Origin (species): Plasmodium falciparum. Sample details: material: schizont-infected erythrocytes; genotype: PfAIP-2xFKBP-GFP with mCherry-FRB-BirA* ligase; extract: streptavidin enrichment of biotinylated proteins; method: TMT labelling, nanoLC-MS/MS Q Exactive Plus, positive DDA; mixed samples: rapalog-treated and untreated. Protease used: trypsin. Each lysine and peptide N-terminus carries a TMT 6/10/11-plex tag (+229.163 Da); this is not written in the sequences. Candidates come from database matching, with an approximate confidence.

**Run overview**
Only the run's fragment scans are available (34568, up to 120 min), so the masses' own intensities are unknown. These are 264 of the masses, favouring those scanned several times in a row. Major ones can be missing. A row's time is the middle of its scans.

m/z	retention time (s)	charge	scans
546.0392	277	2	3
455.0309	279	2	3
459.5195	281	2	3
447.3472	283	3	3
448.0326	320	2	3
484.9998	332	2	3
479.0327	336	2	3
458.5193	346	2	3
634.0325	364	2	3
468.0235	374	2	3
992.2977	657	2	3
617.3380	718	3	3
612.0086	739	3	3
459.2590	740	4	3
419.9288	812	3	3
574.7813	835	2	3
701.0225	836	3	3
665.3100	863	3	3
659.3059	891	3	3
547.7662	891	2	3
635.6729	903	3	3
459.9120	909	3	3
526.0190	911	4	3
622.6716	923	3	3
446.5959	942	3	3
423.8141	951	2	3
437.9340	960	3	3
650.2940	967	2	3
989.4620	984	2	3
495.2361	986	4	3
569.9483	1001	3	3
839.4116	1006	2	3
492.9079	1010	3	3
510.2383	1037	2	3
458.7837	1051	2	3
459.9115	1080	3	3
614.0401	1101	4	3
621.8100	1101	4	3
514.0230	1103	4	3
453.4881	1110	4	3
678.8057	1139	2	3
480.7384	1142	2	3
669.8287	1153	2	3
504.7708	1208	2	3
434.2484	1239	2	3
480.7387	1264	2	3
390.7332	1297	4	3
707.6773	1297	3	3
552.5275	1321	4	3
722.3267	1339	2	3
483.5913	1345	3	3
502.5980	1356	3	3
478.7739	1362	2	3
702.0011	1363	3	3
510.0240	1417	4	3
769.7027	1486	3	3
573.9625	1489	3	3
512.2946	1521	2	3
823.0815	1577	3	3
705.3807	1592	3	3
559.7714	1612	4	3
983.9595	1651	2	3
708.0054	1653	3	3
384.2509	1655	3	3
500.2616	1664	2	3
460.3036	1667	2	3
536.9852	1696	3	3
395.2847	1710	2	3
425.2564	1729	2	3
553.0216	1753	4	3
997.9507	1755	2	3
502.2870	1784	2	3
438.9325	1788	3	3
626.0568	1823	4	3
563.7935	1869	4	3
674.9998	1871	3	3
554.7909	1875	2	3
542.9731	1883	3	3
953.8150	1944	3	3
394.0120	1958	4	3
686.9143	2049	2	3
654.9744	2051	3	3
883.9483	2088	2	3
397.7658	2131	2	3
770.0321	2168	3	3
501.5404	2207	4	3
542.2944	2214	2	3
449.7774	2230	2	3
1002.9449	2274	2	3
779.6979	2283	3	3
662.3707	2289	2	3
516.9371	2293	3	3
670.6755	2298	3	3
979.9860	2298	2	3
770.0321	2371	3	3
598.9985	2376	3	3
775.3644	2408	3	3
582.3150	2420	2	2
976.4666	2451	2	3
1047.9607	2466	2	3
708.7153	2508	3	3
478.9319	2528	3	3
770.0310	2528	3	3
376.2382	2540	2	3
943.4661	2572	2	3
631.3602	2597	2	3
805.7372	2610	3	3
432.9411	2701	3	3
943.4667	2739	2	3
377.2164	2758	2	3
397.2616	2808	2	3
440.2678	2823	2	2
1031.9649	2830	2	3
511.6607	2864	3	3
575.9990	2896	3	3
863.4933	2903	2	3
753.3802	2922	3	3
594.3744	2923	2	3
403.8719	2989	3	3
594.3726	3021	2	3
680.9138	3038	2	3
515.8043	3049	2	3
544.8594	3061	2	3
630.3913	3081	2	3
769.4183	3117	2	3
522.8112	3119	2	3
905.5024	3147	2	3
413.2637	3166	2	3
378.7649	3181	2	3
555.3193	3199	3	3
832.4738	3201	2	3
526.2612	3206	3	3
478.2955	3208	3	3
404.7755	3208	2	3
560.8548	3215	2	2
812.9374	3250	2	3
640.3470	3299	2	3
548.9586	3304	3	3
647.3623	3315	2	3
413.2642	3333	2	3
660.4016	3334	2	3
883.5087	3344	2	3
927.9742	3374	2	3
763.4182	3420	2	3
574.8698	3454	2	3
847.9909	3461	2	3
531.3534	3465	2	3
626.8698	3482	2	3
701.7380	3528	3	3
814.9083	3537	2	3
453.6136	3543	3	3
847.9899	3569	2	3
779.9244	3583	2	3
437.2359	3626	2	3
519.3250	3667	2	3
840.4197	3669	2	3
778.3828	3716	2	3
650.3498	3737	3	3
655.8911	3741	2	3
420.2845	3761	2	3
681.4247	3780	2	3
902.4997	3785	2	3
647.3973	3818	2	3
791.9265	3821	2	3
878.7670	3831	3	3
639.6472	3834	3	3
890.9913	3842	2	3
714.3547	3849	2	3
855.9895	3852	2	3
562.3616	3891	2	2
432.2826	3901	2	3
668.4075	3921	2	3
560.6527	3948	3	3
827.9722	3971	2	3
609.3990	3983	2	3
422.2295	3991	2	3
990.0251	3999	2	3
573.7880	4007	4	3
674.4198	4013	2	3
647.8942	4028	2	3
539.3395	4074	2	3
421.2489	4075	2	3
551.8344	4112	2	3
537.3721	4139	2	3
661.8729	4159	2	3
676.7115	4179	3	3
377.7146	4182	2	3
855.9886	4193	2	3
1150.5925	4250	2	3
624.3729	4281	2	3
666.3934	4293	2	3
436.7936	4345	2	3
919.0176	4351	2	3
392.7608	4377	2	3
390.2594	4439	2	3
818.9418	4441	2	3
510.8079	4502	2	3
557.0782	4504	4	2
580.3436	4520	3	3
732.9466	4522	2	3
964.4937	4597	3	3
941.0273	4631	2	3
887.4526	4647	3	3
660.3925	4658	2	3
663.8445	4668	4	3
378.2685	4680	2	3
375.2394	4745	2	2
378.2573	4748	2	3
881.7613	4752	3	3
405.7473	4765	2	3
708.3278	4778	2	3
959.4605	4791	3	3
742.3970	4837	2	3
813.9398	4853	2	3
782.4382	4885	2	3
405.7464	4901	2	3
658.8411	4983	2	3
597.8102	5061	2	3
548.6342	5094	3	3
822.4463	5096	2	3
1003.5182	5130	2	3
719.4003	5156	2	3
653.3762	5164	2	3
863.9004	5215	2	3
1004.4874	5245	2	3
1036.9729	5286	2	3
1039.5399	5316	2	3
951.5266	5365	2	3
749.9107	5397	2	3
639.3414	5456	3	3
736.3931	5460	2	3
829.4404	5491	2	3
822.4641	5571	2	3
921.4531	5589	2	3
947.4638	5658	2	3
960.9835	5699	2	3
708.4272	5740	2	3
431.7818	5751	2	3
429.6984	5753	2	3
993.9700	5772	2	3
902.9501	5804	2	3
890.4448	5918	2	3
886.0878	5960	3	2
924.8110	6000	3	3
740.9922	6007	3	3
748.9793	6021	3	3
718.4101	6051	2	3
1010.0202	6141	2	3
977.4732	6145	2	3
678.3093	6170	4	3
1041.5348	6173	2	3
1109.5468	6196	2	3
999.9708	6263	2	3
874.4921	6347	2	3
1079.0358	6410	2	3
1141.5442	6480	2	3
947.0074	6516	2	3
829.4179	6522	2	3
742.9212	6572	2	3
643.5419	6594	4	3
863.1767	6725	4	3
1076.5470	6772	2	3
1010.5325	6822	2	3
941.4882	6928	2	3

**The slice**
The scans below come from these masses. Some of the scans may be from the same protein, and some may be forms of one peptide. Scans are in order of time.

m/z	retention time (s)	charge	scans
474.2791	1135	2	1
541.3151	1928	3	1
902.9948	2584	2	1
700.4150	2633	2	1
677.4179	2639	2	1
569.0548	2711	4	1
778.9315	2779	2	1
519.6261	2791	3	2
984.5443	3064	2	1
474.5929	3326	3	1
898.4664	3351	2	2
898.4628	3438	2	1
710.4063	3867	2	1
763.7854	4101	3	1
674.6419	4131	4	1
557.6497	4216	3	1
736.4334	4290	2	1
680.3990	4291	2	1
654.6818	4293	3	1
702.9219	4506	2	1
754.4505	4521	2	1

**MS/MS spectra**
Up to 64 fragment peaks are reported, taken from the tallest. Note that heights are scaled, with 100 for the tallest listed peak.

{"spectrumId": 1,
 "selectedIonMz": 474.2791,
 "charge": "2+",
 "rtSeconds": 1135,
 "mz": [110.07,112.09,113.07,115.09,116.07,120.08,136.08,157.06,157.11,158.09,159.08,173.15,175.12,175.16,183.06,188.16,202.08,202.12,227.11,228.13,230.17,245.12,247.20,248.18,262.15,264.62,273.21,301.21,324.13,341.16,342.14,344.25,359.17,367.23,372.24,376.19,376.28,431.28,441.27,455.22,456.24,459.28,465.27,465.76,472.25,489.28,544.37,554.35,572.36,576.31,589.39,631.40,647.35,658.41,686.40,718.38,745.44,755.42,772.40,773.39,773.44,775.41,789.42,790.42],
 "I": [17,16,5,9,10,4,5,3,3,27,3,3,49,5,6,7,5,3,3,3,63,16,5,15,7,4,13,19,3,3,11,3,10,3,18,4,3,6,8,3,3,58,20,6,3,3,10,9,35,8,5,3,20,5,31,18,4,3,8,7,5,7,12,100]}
Sequence: AASLNSR - 99%
Identified fragments:
112.09 Imm-R-NH3
157.11 y1-H2O
158.09 y1-NH3
159.08 internal AS
175.12 y1
202.08 internal NS
228.13 internal LN
230.17 intact tag
245.12 y2-NH3
262.15 y2
273.21 a1
301.21 b1
344.25 a2
359.17 y3-NH3
372.24 b2
376.19 y3
431.28 a3
441.27 b3-H2O
459.28 b3
465.27 parent-H2O 2+
465.76 parent-NH3 2+
472.25 y4-NH3
489.28 y4
544.37 a4
554.35 b4-H2O
572.36 b4
576.31 y5
647.35 y6
658.41 a5
686.40 b5
745.44 a6
755.42 b6-H2O
773.44 b6

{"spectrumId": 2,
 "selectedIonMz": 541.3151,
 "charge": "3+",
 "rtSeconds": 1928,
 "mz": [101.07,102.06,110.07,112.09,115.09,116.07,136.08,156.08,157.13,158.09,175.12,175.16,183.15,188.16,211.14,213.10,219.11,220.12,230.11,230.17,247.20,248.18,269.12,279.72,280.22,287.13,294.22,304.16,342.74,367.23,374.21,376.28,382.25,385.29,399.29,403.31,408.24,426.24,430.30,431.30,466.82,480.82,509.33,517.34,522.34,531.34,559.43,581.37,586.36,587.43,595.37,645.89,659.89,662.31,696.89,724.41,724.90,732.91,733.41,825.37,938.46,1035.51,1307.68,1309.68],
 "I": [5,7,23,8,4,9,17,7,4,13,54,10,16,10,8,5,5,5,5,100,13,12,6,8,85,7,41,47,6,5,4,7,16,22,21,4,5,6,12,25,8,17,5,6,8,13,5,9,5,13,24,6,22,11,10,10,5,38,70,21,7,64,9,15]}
Sequence: KPIYTQEER - 99%
Identified fragments:
101.07 Imm-Q
102.06 Imm-E
112.09 Imm-R-NH3
136.08 Imm-Y
158.09 y1-NH3
175.12 y1
230.17 intact tag
287.13 y2-NH3
294.22 b1 2+
304.16 y2
342.74 b2 2+
374.21 internal PIY
399.29 b3 2+
480.82 b4 2+
522.34 b5-H2O 2+
531.34 b5 2+
559.43 a1
586.36 b6-H2O 2+
587.43 b1
595.37 b6 2+
659.89 b7 2+
662.31 y5
724.41 b8 2+
825.37 y6
938.46 y7
1035.51 y8

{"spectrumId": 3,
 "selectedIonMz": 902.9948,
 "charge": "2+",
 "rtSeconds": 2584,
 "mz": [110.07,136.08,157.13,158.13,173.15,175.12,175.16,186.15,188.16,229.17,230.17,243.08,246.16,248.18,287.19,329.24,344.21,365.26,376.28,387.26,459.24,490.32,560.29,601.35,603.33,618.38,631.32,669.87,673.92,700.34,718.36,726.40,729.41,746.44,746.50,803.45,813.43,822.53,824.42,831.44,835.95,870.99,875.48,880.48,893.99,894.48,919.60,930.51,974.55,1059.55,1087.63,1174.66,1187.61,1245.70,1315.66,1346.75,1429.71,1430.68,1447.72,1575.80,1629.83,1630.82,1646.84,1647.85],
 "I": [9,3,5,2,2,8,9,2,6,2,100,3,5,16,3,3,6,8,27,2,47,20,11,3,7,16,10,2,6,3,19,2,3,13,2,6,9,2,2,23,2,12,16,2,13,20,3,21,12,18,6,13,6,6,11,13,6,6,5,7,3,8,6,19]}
Sequence: GGDTASLVEQQNK - 99%
Identified fragments:
230.17 intact tag
287.19 b1
344.21 b2
376.28 y1
459.24 b3
490.32 y2
560.29 b4
601.35 y3-NH3
603.33 a5
618.38 y3
631.32 b5
700.34 b6-H2O
718.36 b6
729.41 y4-NH3
746.44 y4
803.45 a7
813.43 b7-H2O
831.44 b7
875.48 y5
893.99 parent-H2O 2+
894.48 parent-NH3 2+
930.51 b8
974.55 y6
1059.55 b9
1087.63 y7
1174.66 y8
1187.61 b10
1245.70 y9
1315.66 b11
1346.75 y10
1429.71 b12

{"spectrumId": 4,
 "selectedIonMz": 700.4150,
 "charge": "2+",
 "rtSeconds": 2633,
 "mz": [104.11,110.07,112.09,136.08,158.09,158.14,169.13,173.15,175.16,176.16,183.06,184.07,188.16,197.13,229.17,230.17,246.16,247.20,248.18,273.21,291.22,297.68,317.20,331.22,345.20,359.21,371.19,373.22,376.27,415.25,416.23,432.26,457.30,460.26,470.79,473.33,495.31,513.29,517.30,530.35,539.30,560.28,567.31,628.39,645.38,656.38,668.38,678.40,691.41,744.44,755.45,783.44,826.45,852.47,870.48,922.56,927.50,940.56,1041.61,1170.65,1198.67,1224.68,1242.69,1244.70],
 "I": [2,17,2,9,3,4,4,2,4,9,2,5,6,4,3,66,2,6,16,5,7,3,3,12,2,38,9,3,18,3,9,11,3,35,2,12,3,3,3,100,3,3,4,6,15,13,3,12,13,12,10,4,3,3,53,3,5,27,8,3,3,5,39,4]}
Sequence: ETPVVDGPK - 99%
Identified fragments:
169.13 internal PV-CO
197.13 internal PV
230.17 intact tag
331.22 a1
359.21 b1
376.27 y1
432.26 a2
460.26 b2
470.79 y7 2+
473.33 y2
530.35 y3
539.30 b3-H2O
628.39 a4
645.38 y4
656.38 b4
691.41 parent-H2O 2+
744.44 y5
755.45 b5
852.47 b6-H2O
870.48 b6
922.56 y7-H2O
927.50 b7
940.56 y7
1041.61 y8

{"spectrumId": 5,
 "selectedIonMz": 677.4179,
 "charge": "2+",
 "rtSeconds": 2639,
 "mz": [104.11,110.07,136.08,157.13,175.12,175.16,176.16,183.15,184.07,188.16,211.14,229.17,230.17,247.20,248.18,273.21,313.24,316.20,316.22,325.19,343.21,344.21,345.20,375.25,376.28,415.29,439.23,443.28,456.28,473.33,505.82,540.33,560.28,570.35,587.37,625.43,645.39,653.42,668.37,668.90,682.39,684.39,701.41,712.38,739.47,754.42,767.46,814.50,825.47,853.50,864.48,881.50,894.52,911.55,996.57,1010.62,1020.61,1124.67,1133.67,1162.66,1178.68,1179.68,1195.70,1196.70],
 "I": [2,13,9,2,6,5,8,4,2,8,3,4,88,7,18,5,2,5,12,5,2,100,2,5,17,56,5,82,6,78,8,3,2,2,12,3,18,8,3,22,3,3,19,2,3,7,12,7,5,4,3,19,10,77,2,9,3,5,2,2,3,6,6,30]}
Sequence: NVPLNNPK - 99%
Identified fragments:
183.15 internal PL-CO
211.14 internal PL
230.17 intact tag
316.22 a1
325.19 internal PLN
344.21 b1
376.28 y1
415.29 a2
439.23 internal PLNN
443.28 b2
456.28 y6 2+
473.33 y2
505.82 y7 2+
540.33 b3
570.35 y3-NH3
587.37 y3
625.43 a4
653.42 b4
668.90 parent-NH3 2+
684.39 y4-NH3
701.41 y4
739.47 a5
767.46 b5
814.50 y5
853.50 a6
864.48 b6-NH3
881.50 b6
894.52 y6-NH3
911.55 y6
1010.62 y7

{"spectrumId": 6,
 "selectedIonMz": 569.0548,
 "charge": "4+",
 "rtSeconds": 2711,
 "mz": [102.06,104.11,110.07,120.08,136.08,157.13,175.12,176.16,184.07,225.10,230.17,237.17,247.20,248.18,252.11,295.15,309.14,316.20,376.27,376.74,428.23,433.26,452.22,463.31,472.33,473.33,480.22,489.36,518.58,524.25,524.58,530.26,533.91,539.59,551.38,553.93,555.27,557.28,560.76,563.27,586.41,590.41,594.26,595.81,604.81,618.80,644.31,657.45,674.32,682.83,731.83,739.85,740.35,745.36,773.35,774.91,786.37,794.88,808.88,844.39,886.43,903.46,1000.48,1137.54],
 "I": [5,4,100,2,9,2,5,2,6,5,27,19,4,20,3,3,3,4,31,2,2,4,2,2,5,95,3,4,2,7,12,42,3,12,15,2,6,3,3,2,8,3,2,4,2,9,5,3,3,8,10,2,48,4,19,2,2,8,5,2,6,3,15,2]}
Sequence: Q(-nh3)SESEINHVQDHALPK - 70%
Identified fragments:
102.06 Imm-E
110.07 Imm-H
230.17 intact tag
237.17 y2 2+
252.11 internal NH
376.27 y1
428.23 b2
473.33 y2
480.22 internal HVQD
539.59 b12 3+
557.28 b3
560.76 b8-NH3 2+
563.27 b13 3+
586.41 y3
618.80 b9 2+
644.31 b4
657.45 y4
674.32 b10-NH3 2+
682.83 b10 2+
731.83 b11-NH3 2+
740.35 b11 2+
745.36 a5
773.35 b5
808.88 b12 2+
844.39 b13 2+
886.43 b6
1000.48 b7
1137.54 b8

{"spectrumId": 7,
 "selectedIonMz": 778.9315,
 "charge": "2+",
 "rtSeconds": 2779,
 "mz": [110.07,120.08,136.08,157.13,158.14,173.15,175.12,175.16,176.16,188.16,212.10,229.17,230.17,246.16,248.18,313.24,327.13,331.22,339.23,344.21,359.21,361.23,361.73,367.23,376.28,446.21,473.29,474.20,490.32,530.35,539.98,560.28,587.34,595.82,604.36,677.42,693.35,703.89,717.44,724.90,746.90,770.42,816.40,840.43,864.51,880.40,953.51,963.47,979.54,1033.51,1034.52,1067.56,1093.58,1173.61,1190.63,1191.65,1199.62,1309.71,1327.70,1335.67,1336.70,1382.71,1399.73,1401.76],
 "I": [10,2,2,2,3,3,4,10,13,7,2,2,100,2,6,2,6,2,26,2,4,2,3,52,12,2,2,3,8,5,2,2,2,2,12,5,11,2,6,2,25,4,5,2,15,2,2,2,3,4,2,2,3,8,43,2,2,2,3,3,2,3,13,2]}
Sequence: HPNDFLNNK - 99%
Identified fragments:
110.07 Imm-H
120.08 Imm-F
212.10 internal PN
230.17 intact tag
327.13 internal PND
339.23 a1
367.23 b1
376.28 y1
473.29 y2-NH3
474.20 internal PNDF
490.32 y2
587.34 y3-NH3
595.82 y8 2+
604.36 y3
693.35 b4
717.44 y4
770.42 parent-NH3 2+
864.51 y5
979.54 y6
1093.58 y7
1173.61 y8-NH3
1190.63 y8

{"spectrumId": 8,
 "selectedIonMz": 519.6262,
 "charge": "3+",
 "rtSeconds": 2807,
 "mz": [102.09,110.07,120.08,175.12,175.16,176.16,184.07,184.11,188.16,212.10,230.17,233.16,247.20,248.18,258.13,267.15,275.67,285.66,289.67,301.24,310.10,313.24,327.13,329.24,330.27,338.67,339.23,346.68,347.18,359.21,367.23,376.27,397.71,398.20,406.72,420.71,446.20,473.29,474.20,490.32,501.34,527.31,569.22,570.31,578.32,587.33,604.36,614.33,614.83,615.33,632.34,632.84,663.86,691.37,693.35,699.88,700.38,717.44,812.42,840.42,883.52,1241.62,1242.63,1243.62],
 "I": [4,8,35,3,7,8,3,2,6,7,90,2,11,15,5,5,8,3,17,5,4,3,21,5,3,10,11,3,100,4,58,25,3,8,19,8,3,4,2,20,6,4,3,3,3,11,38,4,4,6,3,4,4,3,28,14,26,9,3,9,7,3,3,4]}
Same neutral mass as scan 7, in a different charge state and at about the same time. Shared peaks include scan 7's b1, b4, y1, y2, y3 and y4.
Sequence: HPNDFLNNK - 99%
Identified fragments:
110.07 Imm-H
120.08 Imm-F
184.11 internal PN-CO
212.10 internal PN
230.17 intact tag
289.67 b3 2+
327.13 internal PND
338.67 b4-NH3 2+
339.23 a1
347.18 b4 2+
367.23 b1
376.27 y1
420.71 b5 2+
473.29 y2-NH3
474.20 internal PNDF
490.32 y2
578.32 b3
587.33 y3-NH3
604.36 y3
693.35 b4
717.44 y4
812.42 a5
840.42 b5

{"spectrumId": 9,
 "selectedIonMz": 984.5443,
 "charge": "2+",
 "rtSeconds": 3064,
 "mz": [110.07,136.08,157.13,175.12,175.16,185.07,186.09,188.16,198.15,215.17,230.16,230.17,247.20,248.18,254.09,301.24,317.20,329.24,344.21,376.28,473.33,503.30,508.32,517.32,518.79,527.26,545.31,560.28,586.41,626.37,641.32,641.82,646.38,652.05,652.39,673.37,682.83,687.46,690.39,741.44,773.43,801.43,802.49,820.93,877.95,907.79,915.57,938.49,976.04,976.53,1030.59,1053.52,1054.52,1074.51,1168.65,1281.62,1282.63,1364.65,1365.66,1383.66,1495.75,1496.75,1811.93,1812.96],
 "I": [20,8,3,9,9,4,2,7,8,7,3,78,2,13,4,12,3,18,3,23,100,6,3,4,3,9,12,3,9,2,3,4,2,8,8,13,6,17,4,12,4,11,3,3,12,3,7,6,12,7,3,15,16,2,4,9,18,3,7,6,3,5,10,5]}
Sequence: VSEQQHDIDTLPK - 99%
Identified fragments:
110.07 Imm-H
230.17 intact tag
301.24 a1
329.24 b1
376.28 y1
473.33 y2
517.32 a3
527.26 b7 2+
545.31 b3
586.41 y3
641.32 b9 2+
641.82 b9 2+ M+1
673.37 b4
682.83 b10-H2O 2+
687.46 y4
773.43 a5
801.43 b5
802.49 y5
915.57 y6
938.49 b6
1030.59 y7
1053.52 b7
1054.52 b7 M+1
1281.62 b9
1364.65 b10-H2O
1365.66 b10-NH3
1495.75 b11

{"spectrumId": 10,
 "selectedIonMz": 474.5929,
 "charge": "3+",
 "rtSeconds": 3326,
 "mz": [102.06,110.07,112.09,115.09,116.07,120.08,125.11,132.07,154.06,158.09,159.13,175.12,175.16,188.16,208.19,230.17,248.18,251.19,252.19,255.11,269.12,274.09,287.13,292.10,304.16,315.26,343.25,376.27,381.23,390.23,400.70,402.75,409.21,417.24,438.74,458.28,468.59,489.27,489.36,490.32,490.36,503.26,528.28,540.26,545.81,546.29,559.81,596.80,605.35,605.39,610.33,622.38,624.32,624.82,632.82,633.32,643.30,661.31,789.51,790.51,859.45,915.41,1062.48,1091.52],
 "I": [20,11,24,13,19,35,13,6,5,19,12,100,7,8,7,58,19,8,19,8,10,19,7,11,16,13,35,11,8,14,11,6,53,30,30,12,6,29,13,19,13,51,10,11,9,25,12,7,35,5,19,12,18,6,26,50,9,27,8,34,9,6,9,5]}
Sequence: LFDRDEIER - 99%
Identified fragments:
102.06 Imm-E
112.09 Imm-R-NH3
120.08 Imm-F
158.09 y1-NH3
175.12 y1
230.17 intact tag
287.13 y2-NH3
304.16 y2
315.26 a1
343.25 b1
381.23 b4 2+
400.70 y6-NH3 2+
409.21 y6 2+
417.24 y3
438.74 b5 2+
468.59 parent-H2O 3+
490.32 b2
503.26 b6 2+
528.28 y4-H2O
540.26 y8 2+
546.29 y4
559.81 b7 2+
605.35 b3
624.32 b8 2+
643.30 y5-H2O
661.31 y5
859.45 b5-NH3
915.41 y7-NH3
1062.48 y8-NH3

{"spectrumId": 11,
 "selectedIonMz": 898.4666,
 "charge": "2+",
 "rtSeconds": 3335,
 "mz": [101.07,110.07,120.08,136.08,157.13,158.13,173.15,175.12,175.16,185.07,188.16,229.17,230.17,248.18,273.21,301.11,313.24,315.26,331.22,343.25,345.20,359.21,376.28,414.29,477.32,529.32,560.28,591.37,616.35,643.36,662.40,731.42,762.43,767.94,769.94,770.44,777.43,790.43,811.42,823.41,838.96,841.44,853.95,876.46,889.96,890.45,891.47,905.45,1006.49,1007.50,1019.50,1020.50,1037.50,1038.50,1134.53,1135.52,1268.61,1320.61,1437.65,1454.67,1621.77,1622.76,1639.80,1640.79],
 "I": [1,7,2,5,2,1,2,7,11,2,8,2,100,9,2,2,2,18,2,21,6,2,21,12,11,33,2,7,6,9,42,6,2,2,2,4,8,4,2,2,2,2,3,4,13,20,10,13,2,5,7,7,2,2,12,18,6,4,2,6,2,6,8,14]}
Sequence: IADNFDNN(deam)ANTK - 99%
Identified fragments:
120.08 Imm-F
230.17 intact tag
301.11 internal ADN
315.26 a1
343.25 b1
376.28 y1
414.29 b2
477.32 y2
529.32 b3
591.37 y3
643.36 b4
662.40 y4
762.43 a5
777.43 y5
790.43 b5
889.96 parent-NH3 2+
891.47 y6
905.45 b6
1006.49 y7
1019.50 b7
1020.50 b7 M+1
1134.53 b8

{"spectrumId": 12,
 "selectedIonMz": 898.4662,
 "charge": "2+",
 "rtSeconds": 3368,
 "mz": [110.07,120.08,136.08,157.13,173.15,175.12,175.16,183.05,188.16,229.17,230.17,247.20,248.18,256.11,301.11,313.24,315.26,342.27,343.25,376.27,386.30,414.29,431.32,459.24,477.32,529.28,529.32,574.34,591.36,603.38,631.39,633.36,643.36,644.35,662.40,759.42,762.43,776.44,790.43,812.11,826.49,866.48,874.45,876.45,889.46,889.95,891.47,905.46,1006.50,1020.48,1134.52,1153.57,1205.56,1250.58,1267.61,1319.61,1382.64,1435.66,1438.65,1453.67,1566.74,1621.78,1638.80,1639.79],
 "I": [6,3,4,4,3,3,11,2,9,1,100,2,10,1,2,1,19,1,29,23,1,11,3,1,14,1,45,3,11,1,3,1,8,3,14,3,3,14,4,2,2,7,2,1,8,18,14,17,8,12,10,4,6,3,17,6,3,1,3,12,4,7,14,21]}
The same precursor as scan 11. A modification may sit on another residue here, which would move the fragments between the two sites. Shared peaks include that scan's b6, b8, y1, y2, y3, y4, y6 and y7.
Sequence: IADNFDN(deam)NANTK - 99%
Identified fragments:
120.08 Imm-F
230.17 intact tag
301.11 internal ADN
315.26 a1
343.25 b1
376.27 y1
386.30 a2
414.29 b2
477.32 y2
529.32 b3
574.34 y3-NH3
591.36 y3
643.36 b4
662.40 y4
759.42 y5-NH3
762.43 a5
776.44 y5
790.43 b5
874.45 y6-NH3
889.46 parent-H2O 2+
889.95 parent-NH3 2+
891.47 y6
905.46 b6
1006.50 y7
1020.48 b7
1134.52 b8
1153.57 y8
1205.56 b9
1250.58 y9-NH3
1267.61 y9
1319.61 b10
1382.64 y10
1435.66 y11-H2O
1453.67 y11

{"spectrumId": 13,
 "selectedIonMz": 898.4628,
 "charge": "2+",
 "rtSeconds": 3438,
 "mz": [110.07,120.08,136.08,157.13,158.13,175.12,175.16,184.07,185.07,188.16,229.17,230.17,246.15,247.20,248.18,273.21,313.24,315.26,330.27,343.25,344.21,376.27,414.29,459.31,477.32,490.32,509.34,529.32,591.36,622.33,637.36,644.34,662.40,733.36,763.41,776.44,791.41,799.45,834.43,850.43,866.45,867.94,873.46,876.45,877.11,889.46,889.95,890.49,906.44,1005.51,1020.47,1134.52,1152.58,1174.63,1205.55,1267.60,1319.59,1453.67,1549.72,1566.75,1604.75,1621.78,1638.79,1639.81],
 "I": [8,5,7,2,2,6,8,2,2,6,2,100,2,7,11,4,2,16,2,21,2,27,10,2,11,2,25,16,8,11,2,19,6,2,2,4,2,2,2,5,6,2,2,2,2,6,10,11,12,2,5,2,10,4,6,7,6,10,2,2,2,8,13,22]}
The same precursor as scan 12. A modification may sit on another residue here, which would move the fragments between the two sites. The peaks in common include scan 12's b10, y1, y2, y3, y4, y5, y9 and y11.
Sequence: IADN(deam)FDNNANTK - 99%
Identified fragments:
120.08 Imm-F
230.17 intact tag
315.26 a1
343.25 b1
376.27 y1
414.29 b2
459.31 y2-H2O
477.32 y2
529.32 b3
591.36 y3
644.34 b4
662.40 y4
763.41 a5
776.44 y5
791.41 b5
873.46 y6-NH3
889.46 parent-H2O 2+
889.95 parent-NH3 2+
890.49 y6
906.44 b6
1005.51 y7
1020.47 b7
1134.52 b8
1152.58 y8
1205.55 b9
1267.60 y9
1319.59 b10
1453.67 y11

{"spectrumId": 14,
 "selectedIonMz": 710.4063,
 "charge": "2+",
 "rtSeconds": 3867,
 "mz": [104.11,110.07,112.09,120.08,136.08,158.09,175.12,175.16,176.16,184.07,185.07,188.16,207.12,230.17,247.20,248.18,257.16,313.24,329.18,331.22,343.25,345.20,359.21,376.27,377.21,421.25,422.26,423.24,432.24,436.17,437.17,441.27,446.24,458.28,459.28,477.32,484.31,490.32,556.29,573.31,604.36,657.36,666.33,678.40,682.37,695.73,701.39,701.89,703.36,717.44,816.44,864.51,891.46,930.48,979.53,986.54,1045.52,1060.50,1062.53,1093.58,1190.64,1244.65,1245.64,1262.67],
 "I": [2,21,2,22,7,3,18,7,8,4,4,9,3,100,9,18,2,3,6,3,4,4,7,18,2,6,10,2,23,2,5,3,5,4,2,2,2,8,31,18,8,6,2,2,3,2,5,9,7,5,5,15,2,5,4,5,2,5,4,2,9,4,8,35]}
Compared with scan 7, the neutral mass is about 137.05 Da lighter. Recurring here: that scan's y1, y2, y3, y4, y5, y6 and y7. Moved by the same mass: scan 7's b4 to 556.29 (b3 here).
Sequence: PNDFLNNK - 99%
Identified fragments:
120.08 Imm-F
230.17 intact tag
376.27 y1
441.27 b2
490.32 y2
556.29 b3
604.36 y3
701.39 parent-H2O 2+
701.89 parent-NH3 2+
703.36 b4
717.44 y4
816.44 b5
864.51 y5
930.48 b6
979.53 y6
1093.58 y7

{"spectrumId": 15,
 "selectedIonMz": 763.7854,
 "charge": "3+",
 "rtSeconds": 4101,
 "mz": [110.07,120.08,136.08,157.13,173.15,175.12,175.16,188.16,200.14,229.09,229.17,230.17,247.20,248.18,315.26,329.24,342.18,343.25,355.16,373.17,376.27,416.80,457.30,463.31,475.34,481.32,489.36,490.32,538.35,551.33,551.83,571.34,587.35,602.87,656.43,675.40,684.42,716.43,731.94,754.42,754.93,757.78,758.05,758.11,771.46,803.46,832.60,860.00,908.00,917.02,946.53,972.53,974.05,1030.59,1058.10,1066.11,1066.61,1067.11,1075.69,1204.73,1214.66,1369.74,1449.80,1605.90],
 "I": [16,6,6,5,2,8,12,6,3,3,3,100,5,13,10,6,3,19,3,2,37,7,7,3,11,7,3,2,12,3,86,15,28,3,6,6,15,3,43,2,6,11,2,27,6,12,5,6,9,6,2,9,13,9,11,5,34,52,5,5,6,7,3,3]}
Sequence: INNISSNIENEKVK - 99%
Identified fragments:
230.17 intact tag
315.26 a1
342.18 internal NNI
343.25 b1
376.27 y1
416.80 y3 2+
457.30 b2
475.34 y2
481.32 y4 2+
538.35 y5 2+
571.34 b3
602.87 y6 2+
656.43 a4
684.42 b4
716.43 y8 2+
754.42 b5-NH3
757.78 parent-H2O 3+
758.11 parent-NH3 3+
771.46 b5
803.46 y10 2+
832.60 y3
860.00 y11 2+
908.00 b12 2+
917.02 y12 2+
972.53 b7
974.05 y13 2+
1075.69 y5
1204.73 y6
1214.66 b9
1605.90 y10

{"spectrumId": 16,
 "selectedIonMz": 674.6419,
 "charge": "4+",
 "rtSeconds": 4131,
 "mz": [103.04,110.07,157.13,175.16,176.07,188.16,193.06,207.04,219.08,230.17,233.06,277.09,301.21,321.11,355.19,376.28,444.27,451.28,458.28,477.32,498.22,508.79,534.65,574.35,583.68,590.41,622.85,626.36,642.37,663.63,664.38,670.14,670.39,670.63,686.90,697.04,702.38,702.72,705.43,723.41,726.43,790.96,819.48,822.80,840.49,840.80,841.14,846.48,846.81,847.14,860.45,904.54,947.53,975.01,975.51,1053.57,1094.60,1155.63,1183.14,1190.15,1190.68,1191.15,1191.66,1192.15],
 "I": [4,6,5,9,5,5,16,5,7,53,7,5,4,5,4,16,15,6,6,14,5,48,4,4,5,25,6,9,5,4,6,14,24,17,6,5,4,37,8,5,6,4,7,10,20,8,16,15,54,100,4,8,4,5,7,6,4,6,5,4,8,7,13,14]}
Sequence: ANKEDVEKFQNDLTK - 99%
Identified fragments:
230.17 intact tag
301.21 b1
376.28 y1
451.28 b4 2+
477.32 y2
508.79 b5 2+
534.65 b8 3+
583.68 b9 3+
590.41 y3
622.85 b7 2+
626.36 b10 3+
664.38 b11 3+
670.14 parent-H2O 4+
670.39 parent-NH3 4+
670.63 parent-NH3 4+ M+1
702.72 b12 3+
705.43 y4
726.43 y8 2+
790.96 y9 2+
819.48 y5
840.49 y10 2+
947.53 y6
1053.57 b12 2+
1094.60 y7

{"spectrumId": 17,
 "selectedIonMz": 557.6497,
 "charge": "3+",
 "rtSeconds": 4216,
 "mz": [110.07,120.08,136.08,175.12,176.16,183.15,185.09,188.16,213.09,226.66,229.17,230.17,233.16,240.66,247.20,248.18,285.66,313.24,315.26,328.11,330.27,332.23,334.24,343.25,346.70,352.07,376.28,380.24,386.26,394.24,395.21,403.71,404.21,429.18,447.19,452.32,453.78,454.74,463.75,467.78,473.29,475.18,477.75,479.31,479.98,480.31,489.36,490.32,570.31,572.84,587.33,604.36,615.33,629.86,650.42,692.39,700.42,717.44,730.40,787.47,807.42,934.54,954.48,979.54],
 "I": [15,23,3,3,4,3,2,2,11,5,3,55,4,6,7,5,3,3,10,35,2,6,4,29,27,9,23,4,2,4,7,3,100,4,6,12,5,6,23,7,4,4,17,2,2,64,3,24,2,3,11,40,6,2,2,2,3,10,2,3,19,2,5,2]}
Against scan 8, this peptide measures about 114.07 Da heavier. The peaks in common include scan 8's y1, y2, y3 and y4. Shifted by that mass, divided by the ion's charge: that scan's b3 to 692.39 (b4 here), b3 2+ to 346.70 (b4 2+ here), b4 to 807.42 (b5 here), b4 2+ to 404.21 (b5 2+ here), b5 to 954.48 (b6 here).
Sequence: IHPN(deam)DFLNNK - 98%
Identified fragments:
110.07 Imm-H
120.08 Imm-F
185.09 internal PN(deam)-CO
213.09 internal PN(deam)
230.17 intact tag
240.66 b2 2+
315.26 a1
328.11 internal PN(deam)D
343.25 b1
346.70 b4 2+
376.28 y1
395.21 b5-H2O 2+
404.21 b5 2+
452.32 a2
473.29 y2-NH3
475.18 internal PN(deam)DF
477.75 b6 2+
480.31 b2
490.32 y2
587.33 y3-NH3
604.36 y3
692.39 b4
700.42 y4-NH3
717.44 y4
807.42 b5
954.48 b6
979.54 y6

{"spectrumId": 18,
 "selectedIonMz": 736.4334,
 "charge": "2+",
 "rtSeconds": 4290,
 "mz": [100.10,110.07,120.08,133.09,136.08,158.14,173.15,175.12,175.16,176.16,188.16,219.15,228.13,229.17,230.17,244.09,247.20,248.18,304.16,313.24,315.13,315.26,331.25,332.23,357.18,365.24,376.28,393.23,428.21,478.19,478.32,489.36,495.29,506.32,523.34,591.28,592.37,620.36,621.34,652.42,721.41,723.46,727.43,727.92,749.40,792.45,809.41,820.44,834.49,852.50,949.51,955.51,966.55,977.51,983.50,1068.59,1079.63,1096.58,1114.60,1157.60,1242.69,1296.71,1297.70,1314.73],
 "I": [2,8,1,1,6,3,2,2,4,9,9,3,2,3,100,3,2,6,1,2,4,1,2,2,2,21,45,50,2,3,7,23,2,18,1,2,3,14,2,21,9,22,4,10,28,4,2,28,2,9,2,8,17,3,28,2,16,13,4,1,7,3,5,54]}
Sequence: YINEAYIK - 99%
Identified fragments:
136.08 Imm-Y
228.13 internal IN
230.17 intact tag
244.09 internal NE
315.13 internal NEA
357.18 internal INE
365.24 a1
376.28 y1
393.23 b1
428.21 internal INEA
478.19 internal NEAY
478.32 a2
489.36 y2
506.32 b2
592.37 a3
620.36 b3
652.42 y3
721.41 a4
723.46 y4
727.43 parent-H2O 2+
727.92 parent-NH3 2+
749.40 b4
792.45 a5
820.44 b5
834.49 y5-H2O
852.50 y5
949.51 y6-NH3
955.51 a6
966.55 y6
983.50 b6
1068.59 a7
1079.63 y7
1096.58 b7

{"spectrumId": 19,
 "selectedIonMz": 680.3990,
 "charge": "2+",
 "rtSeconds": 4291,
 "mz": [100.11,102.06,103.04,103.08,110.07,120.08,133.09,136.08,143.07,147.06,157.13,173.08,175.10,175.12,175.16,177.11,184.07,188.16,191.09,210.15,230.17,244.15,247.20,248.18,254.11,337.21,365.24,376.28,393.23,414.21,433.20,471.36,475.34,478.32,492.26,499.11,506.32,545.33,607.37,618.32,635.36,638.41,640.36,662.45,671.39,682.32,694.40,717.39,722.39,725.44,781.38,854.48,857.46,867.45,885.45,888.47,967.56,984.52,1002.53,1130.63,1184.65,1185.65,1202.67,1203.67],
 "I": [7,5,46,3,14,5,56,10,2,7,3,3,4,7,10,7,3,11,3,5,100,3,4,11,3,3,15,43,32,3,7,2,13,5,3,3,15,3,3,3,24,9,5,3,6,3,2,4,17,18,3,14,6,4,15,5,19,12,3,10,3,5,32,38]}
Sequence: YLESYVK - 99%
Identified fragments:
102.06 Imm-E
136.08 Imm-Y
230.17 intact tag
365.24 a1
376.28 y1
393.23 b1
475.34 y2
478.32 a2
506.32 b2
607.37 a3
635.36 b3
638.41 y3
671.39 parent-H2O 2+
694.40 a4
722.39 b4
725.44 y4
854.48 y5
857.46 a5
867.45 b5-H2O
885.45 b5
967.56 y6
984.52 b6

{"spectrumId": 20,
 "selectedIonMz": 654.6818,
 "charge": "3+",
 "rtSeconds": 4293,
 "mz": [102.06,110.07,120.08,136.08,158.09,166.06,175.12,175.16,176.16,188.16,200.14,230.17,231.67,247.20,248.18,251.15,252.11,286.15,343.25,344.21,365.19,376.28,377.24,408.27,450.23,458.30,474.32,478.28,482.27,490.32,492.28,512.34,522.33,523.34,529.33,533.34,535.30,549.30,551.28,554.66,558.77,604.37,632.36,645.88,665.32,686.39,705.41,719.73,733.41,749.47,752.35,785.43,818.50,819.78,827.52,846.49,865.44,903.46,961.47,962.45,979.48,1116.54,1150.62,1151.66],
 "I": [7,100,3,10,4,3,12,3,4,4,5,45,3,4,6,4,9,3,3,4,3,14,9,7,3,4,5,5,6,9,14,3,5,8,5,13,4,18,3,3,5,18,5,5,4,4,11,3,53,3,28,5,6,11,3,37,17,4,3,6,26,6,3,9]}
Sequence: FINELHNISNTSSTR - 99%
Identified fragments:
102.06 Imm-E
110.07 Imm-H
120.08 Imm-F
158.09 y1-NH3
175.12 y1
230.17 intact tag
251.15 internal LH
252.11 internal HN
365.19 internal LHN
377.24 b1
450.23 y4
490.32 b2
492.28 b6 2+
549.30 b7 2+
551.28 y5
558.77 y10 2+
604.37 b3
665.32 y6
705.41 a4
733.41 b4
752.35 y7
818.50 a5
846.49 b5
865.44 y8
961.47 y9-H2O
962.45 y9-NH3
979.48 y9
1116.54 y10

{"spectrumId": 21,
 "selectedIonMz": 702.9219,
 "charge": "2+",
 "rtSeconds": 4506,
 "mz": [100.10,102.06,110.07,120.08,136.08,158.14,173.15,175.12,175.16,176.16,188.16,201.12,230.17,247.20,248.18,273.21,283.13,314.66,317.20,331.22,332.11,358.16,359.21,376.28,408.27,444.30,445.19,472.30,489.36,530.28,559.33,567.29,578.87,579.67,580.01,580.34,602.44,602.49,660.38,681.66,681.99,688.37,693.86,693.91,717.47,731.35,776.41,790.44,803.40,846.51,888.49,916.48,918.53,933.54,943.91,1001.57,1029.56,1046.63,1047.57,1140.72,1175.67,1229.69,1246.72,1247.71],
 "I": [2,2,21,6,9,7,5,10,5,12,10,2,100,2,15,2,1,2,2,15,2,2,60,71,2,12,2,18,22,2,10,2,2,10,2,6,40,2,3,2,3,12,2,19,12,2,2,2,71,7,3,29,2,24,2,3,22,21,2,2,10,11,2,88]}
Sequence: EISEDLIK - 99%
Identified fragments:
102.06 Imm-E
201.12 internal IS
230.17 intact tag
331.22 a1
332.11 internal SED
358.16 internal EDL
359.21 b1
376.28 y1
444.30 a2
445.19 internal ISED
472.30 b2
489.36 y2
559.33 b3
602.44 y3
660.38 a4
688.37 b4
693.91 parent-H2O 2+
717.47 y4
803.40 b5
846.51 y5
888.49 a6
916.48 b6
933.54 y6
1001.57 a7
1029.56 b7
1046.63 y7

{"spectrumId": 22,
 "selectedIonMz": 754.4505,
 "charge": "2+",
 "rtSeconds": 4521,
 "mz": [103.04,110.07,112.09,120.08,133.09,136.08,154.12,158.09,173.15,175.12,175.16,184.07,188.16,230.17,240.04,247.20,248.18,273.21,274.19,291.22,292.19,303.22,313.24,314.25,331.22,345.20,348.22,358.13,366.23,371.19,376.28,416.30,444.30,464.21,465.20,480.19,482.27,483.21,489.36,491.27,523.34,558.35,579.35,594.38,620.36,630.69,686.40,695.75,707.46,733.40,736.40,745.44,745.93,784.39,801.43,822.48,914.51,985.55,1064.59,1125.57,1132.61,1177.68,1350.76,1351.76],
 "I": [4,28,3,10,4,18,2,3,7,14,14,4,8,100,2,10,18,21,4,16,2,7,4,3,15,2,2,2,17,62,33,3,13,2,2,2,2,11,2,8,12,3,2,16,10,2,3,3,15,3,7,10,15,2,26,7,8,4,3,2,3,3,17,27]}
Sequence: TLNQDIAFK - 99%
Identified fragments:
120.08 Imm-F
230.17 intact tag
303.22 a1
331.22 b1
358.13 internal NQD
376.28 y1
416.30 a2
444.30 b2
523.34 y2
558.35 b3
594.38 y3
686.40 b4
707.46 y4
745.44 parent-H2O 2+
745.93 parent-NH3 2+
784.39 b5-NH3
801.43 b5
822.48 y5
914.51 b6
985.55 b7
1064.59 y7
1132.61 b8
1177.68 y8

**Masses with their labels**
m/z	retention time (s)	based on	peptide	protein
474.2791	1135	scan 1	AASLNSR	PRSS1 of Bos taurus, a contaminant
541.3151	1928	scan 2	KPIYTQEER	ethanolamine-phosphate cytidylyltransferase (Q8IDM2)
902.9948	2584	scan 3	GGDTASLVEQQNK	PGK
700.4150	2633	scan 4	ETPVVDGPK	glurp
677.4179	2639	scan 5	NVPLNNPK	RhopH2
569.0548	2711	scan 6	Q(-nh3)SESEINHVQDHALPK (uncertain)	glurp, if the peptide is right
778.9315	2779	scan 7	HPNDFLNNK	RhopH2
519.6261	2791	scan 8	HPNDFLNNK	RhopH2
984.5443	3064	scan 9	VSEQQHDIDTLPK	ethanolamine-phosphate cytidylyltransferase (Q8IDM2)
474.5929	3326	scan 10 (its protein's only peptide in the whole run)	LFDRDEIER	Transcription elongation factor SPT5, putative (C6KSV4) (rests on one peptide)
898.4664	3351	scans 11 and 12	IADNFDNN(deam)ANTK	PGK
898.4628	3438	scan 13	IADN(deam)FDNNANTK	PGK
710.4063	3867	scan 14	PNDFLNNK	RhopH2
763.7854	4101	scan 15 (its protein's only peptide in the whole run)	INNISSNIENEKVK	Filament assembling protein, putative (Q8IAN2) (rests on one peptide)
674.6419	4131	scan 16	ANKEDVEKFQNDLTK	PGK
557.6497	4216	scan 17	IHPN(deam)DFLNNK	RhopH2
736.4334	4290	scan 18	YINEAYIK	RhopH2
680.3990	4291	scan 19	YLESYVK	RING-type E3 ubiquitin transferase (C0H4Y0)
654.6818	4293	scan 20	FINELHNISNTSSTR	ethanolamine-phosphate cytidylyltransferase (Q8IDM2)
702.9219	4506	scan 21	EISEDLIK	RhopH2
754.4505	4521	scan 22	TLNQDIAFK	Serine/threonine-protein phosphatase (C6S3C9)

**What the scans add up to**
- Scans 2, 9 and 20: 3 peptides of ethanolamine-phosphate cytidylyltransferase (PF3D7_1347700, Q8IDM2). These scans cover residues 54-68, 177-185 and 363-375 of its 573 residues.
- Scans 3, 11, 12, 13 and 16: 3 peptides of Phosphoglycerate kinase (PGK, P27362). These scans cover residues 141-155, 287-298 and 372-384 of its 416 residues.
- Scans 5, 7, 8, 14, 17, 18 and 21: 6 peptides of High molecular weight rhoptry protein 2 (RhopH2, Q8I060). These scans cover residues 1159-1168, 1181-1188, 1259-1266 and 1363-1370 of its 1378 residues.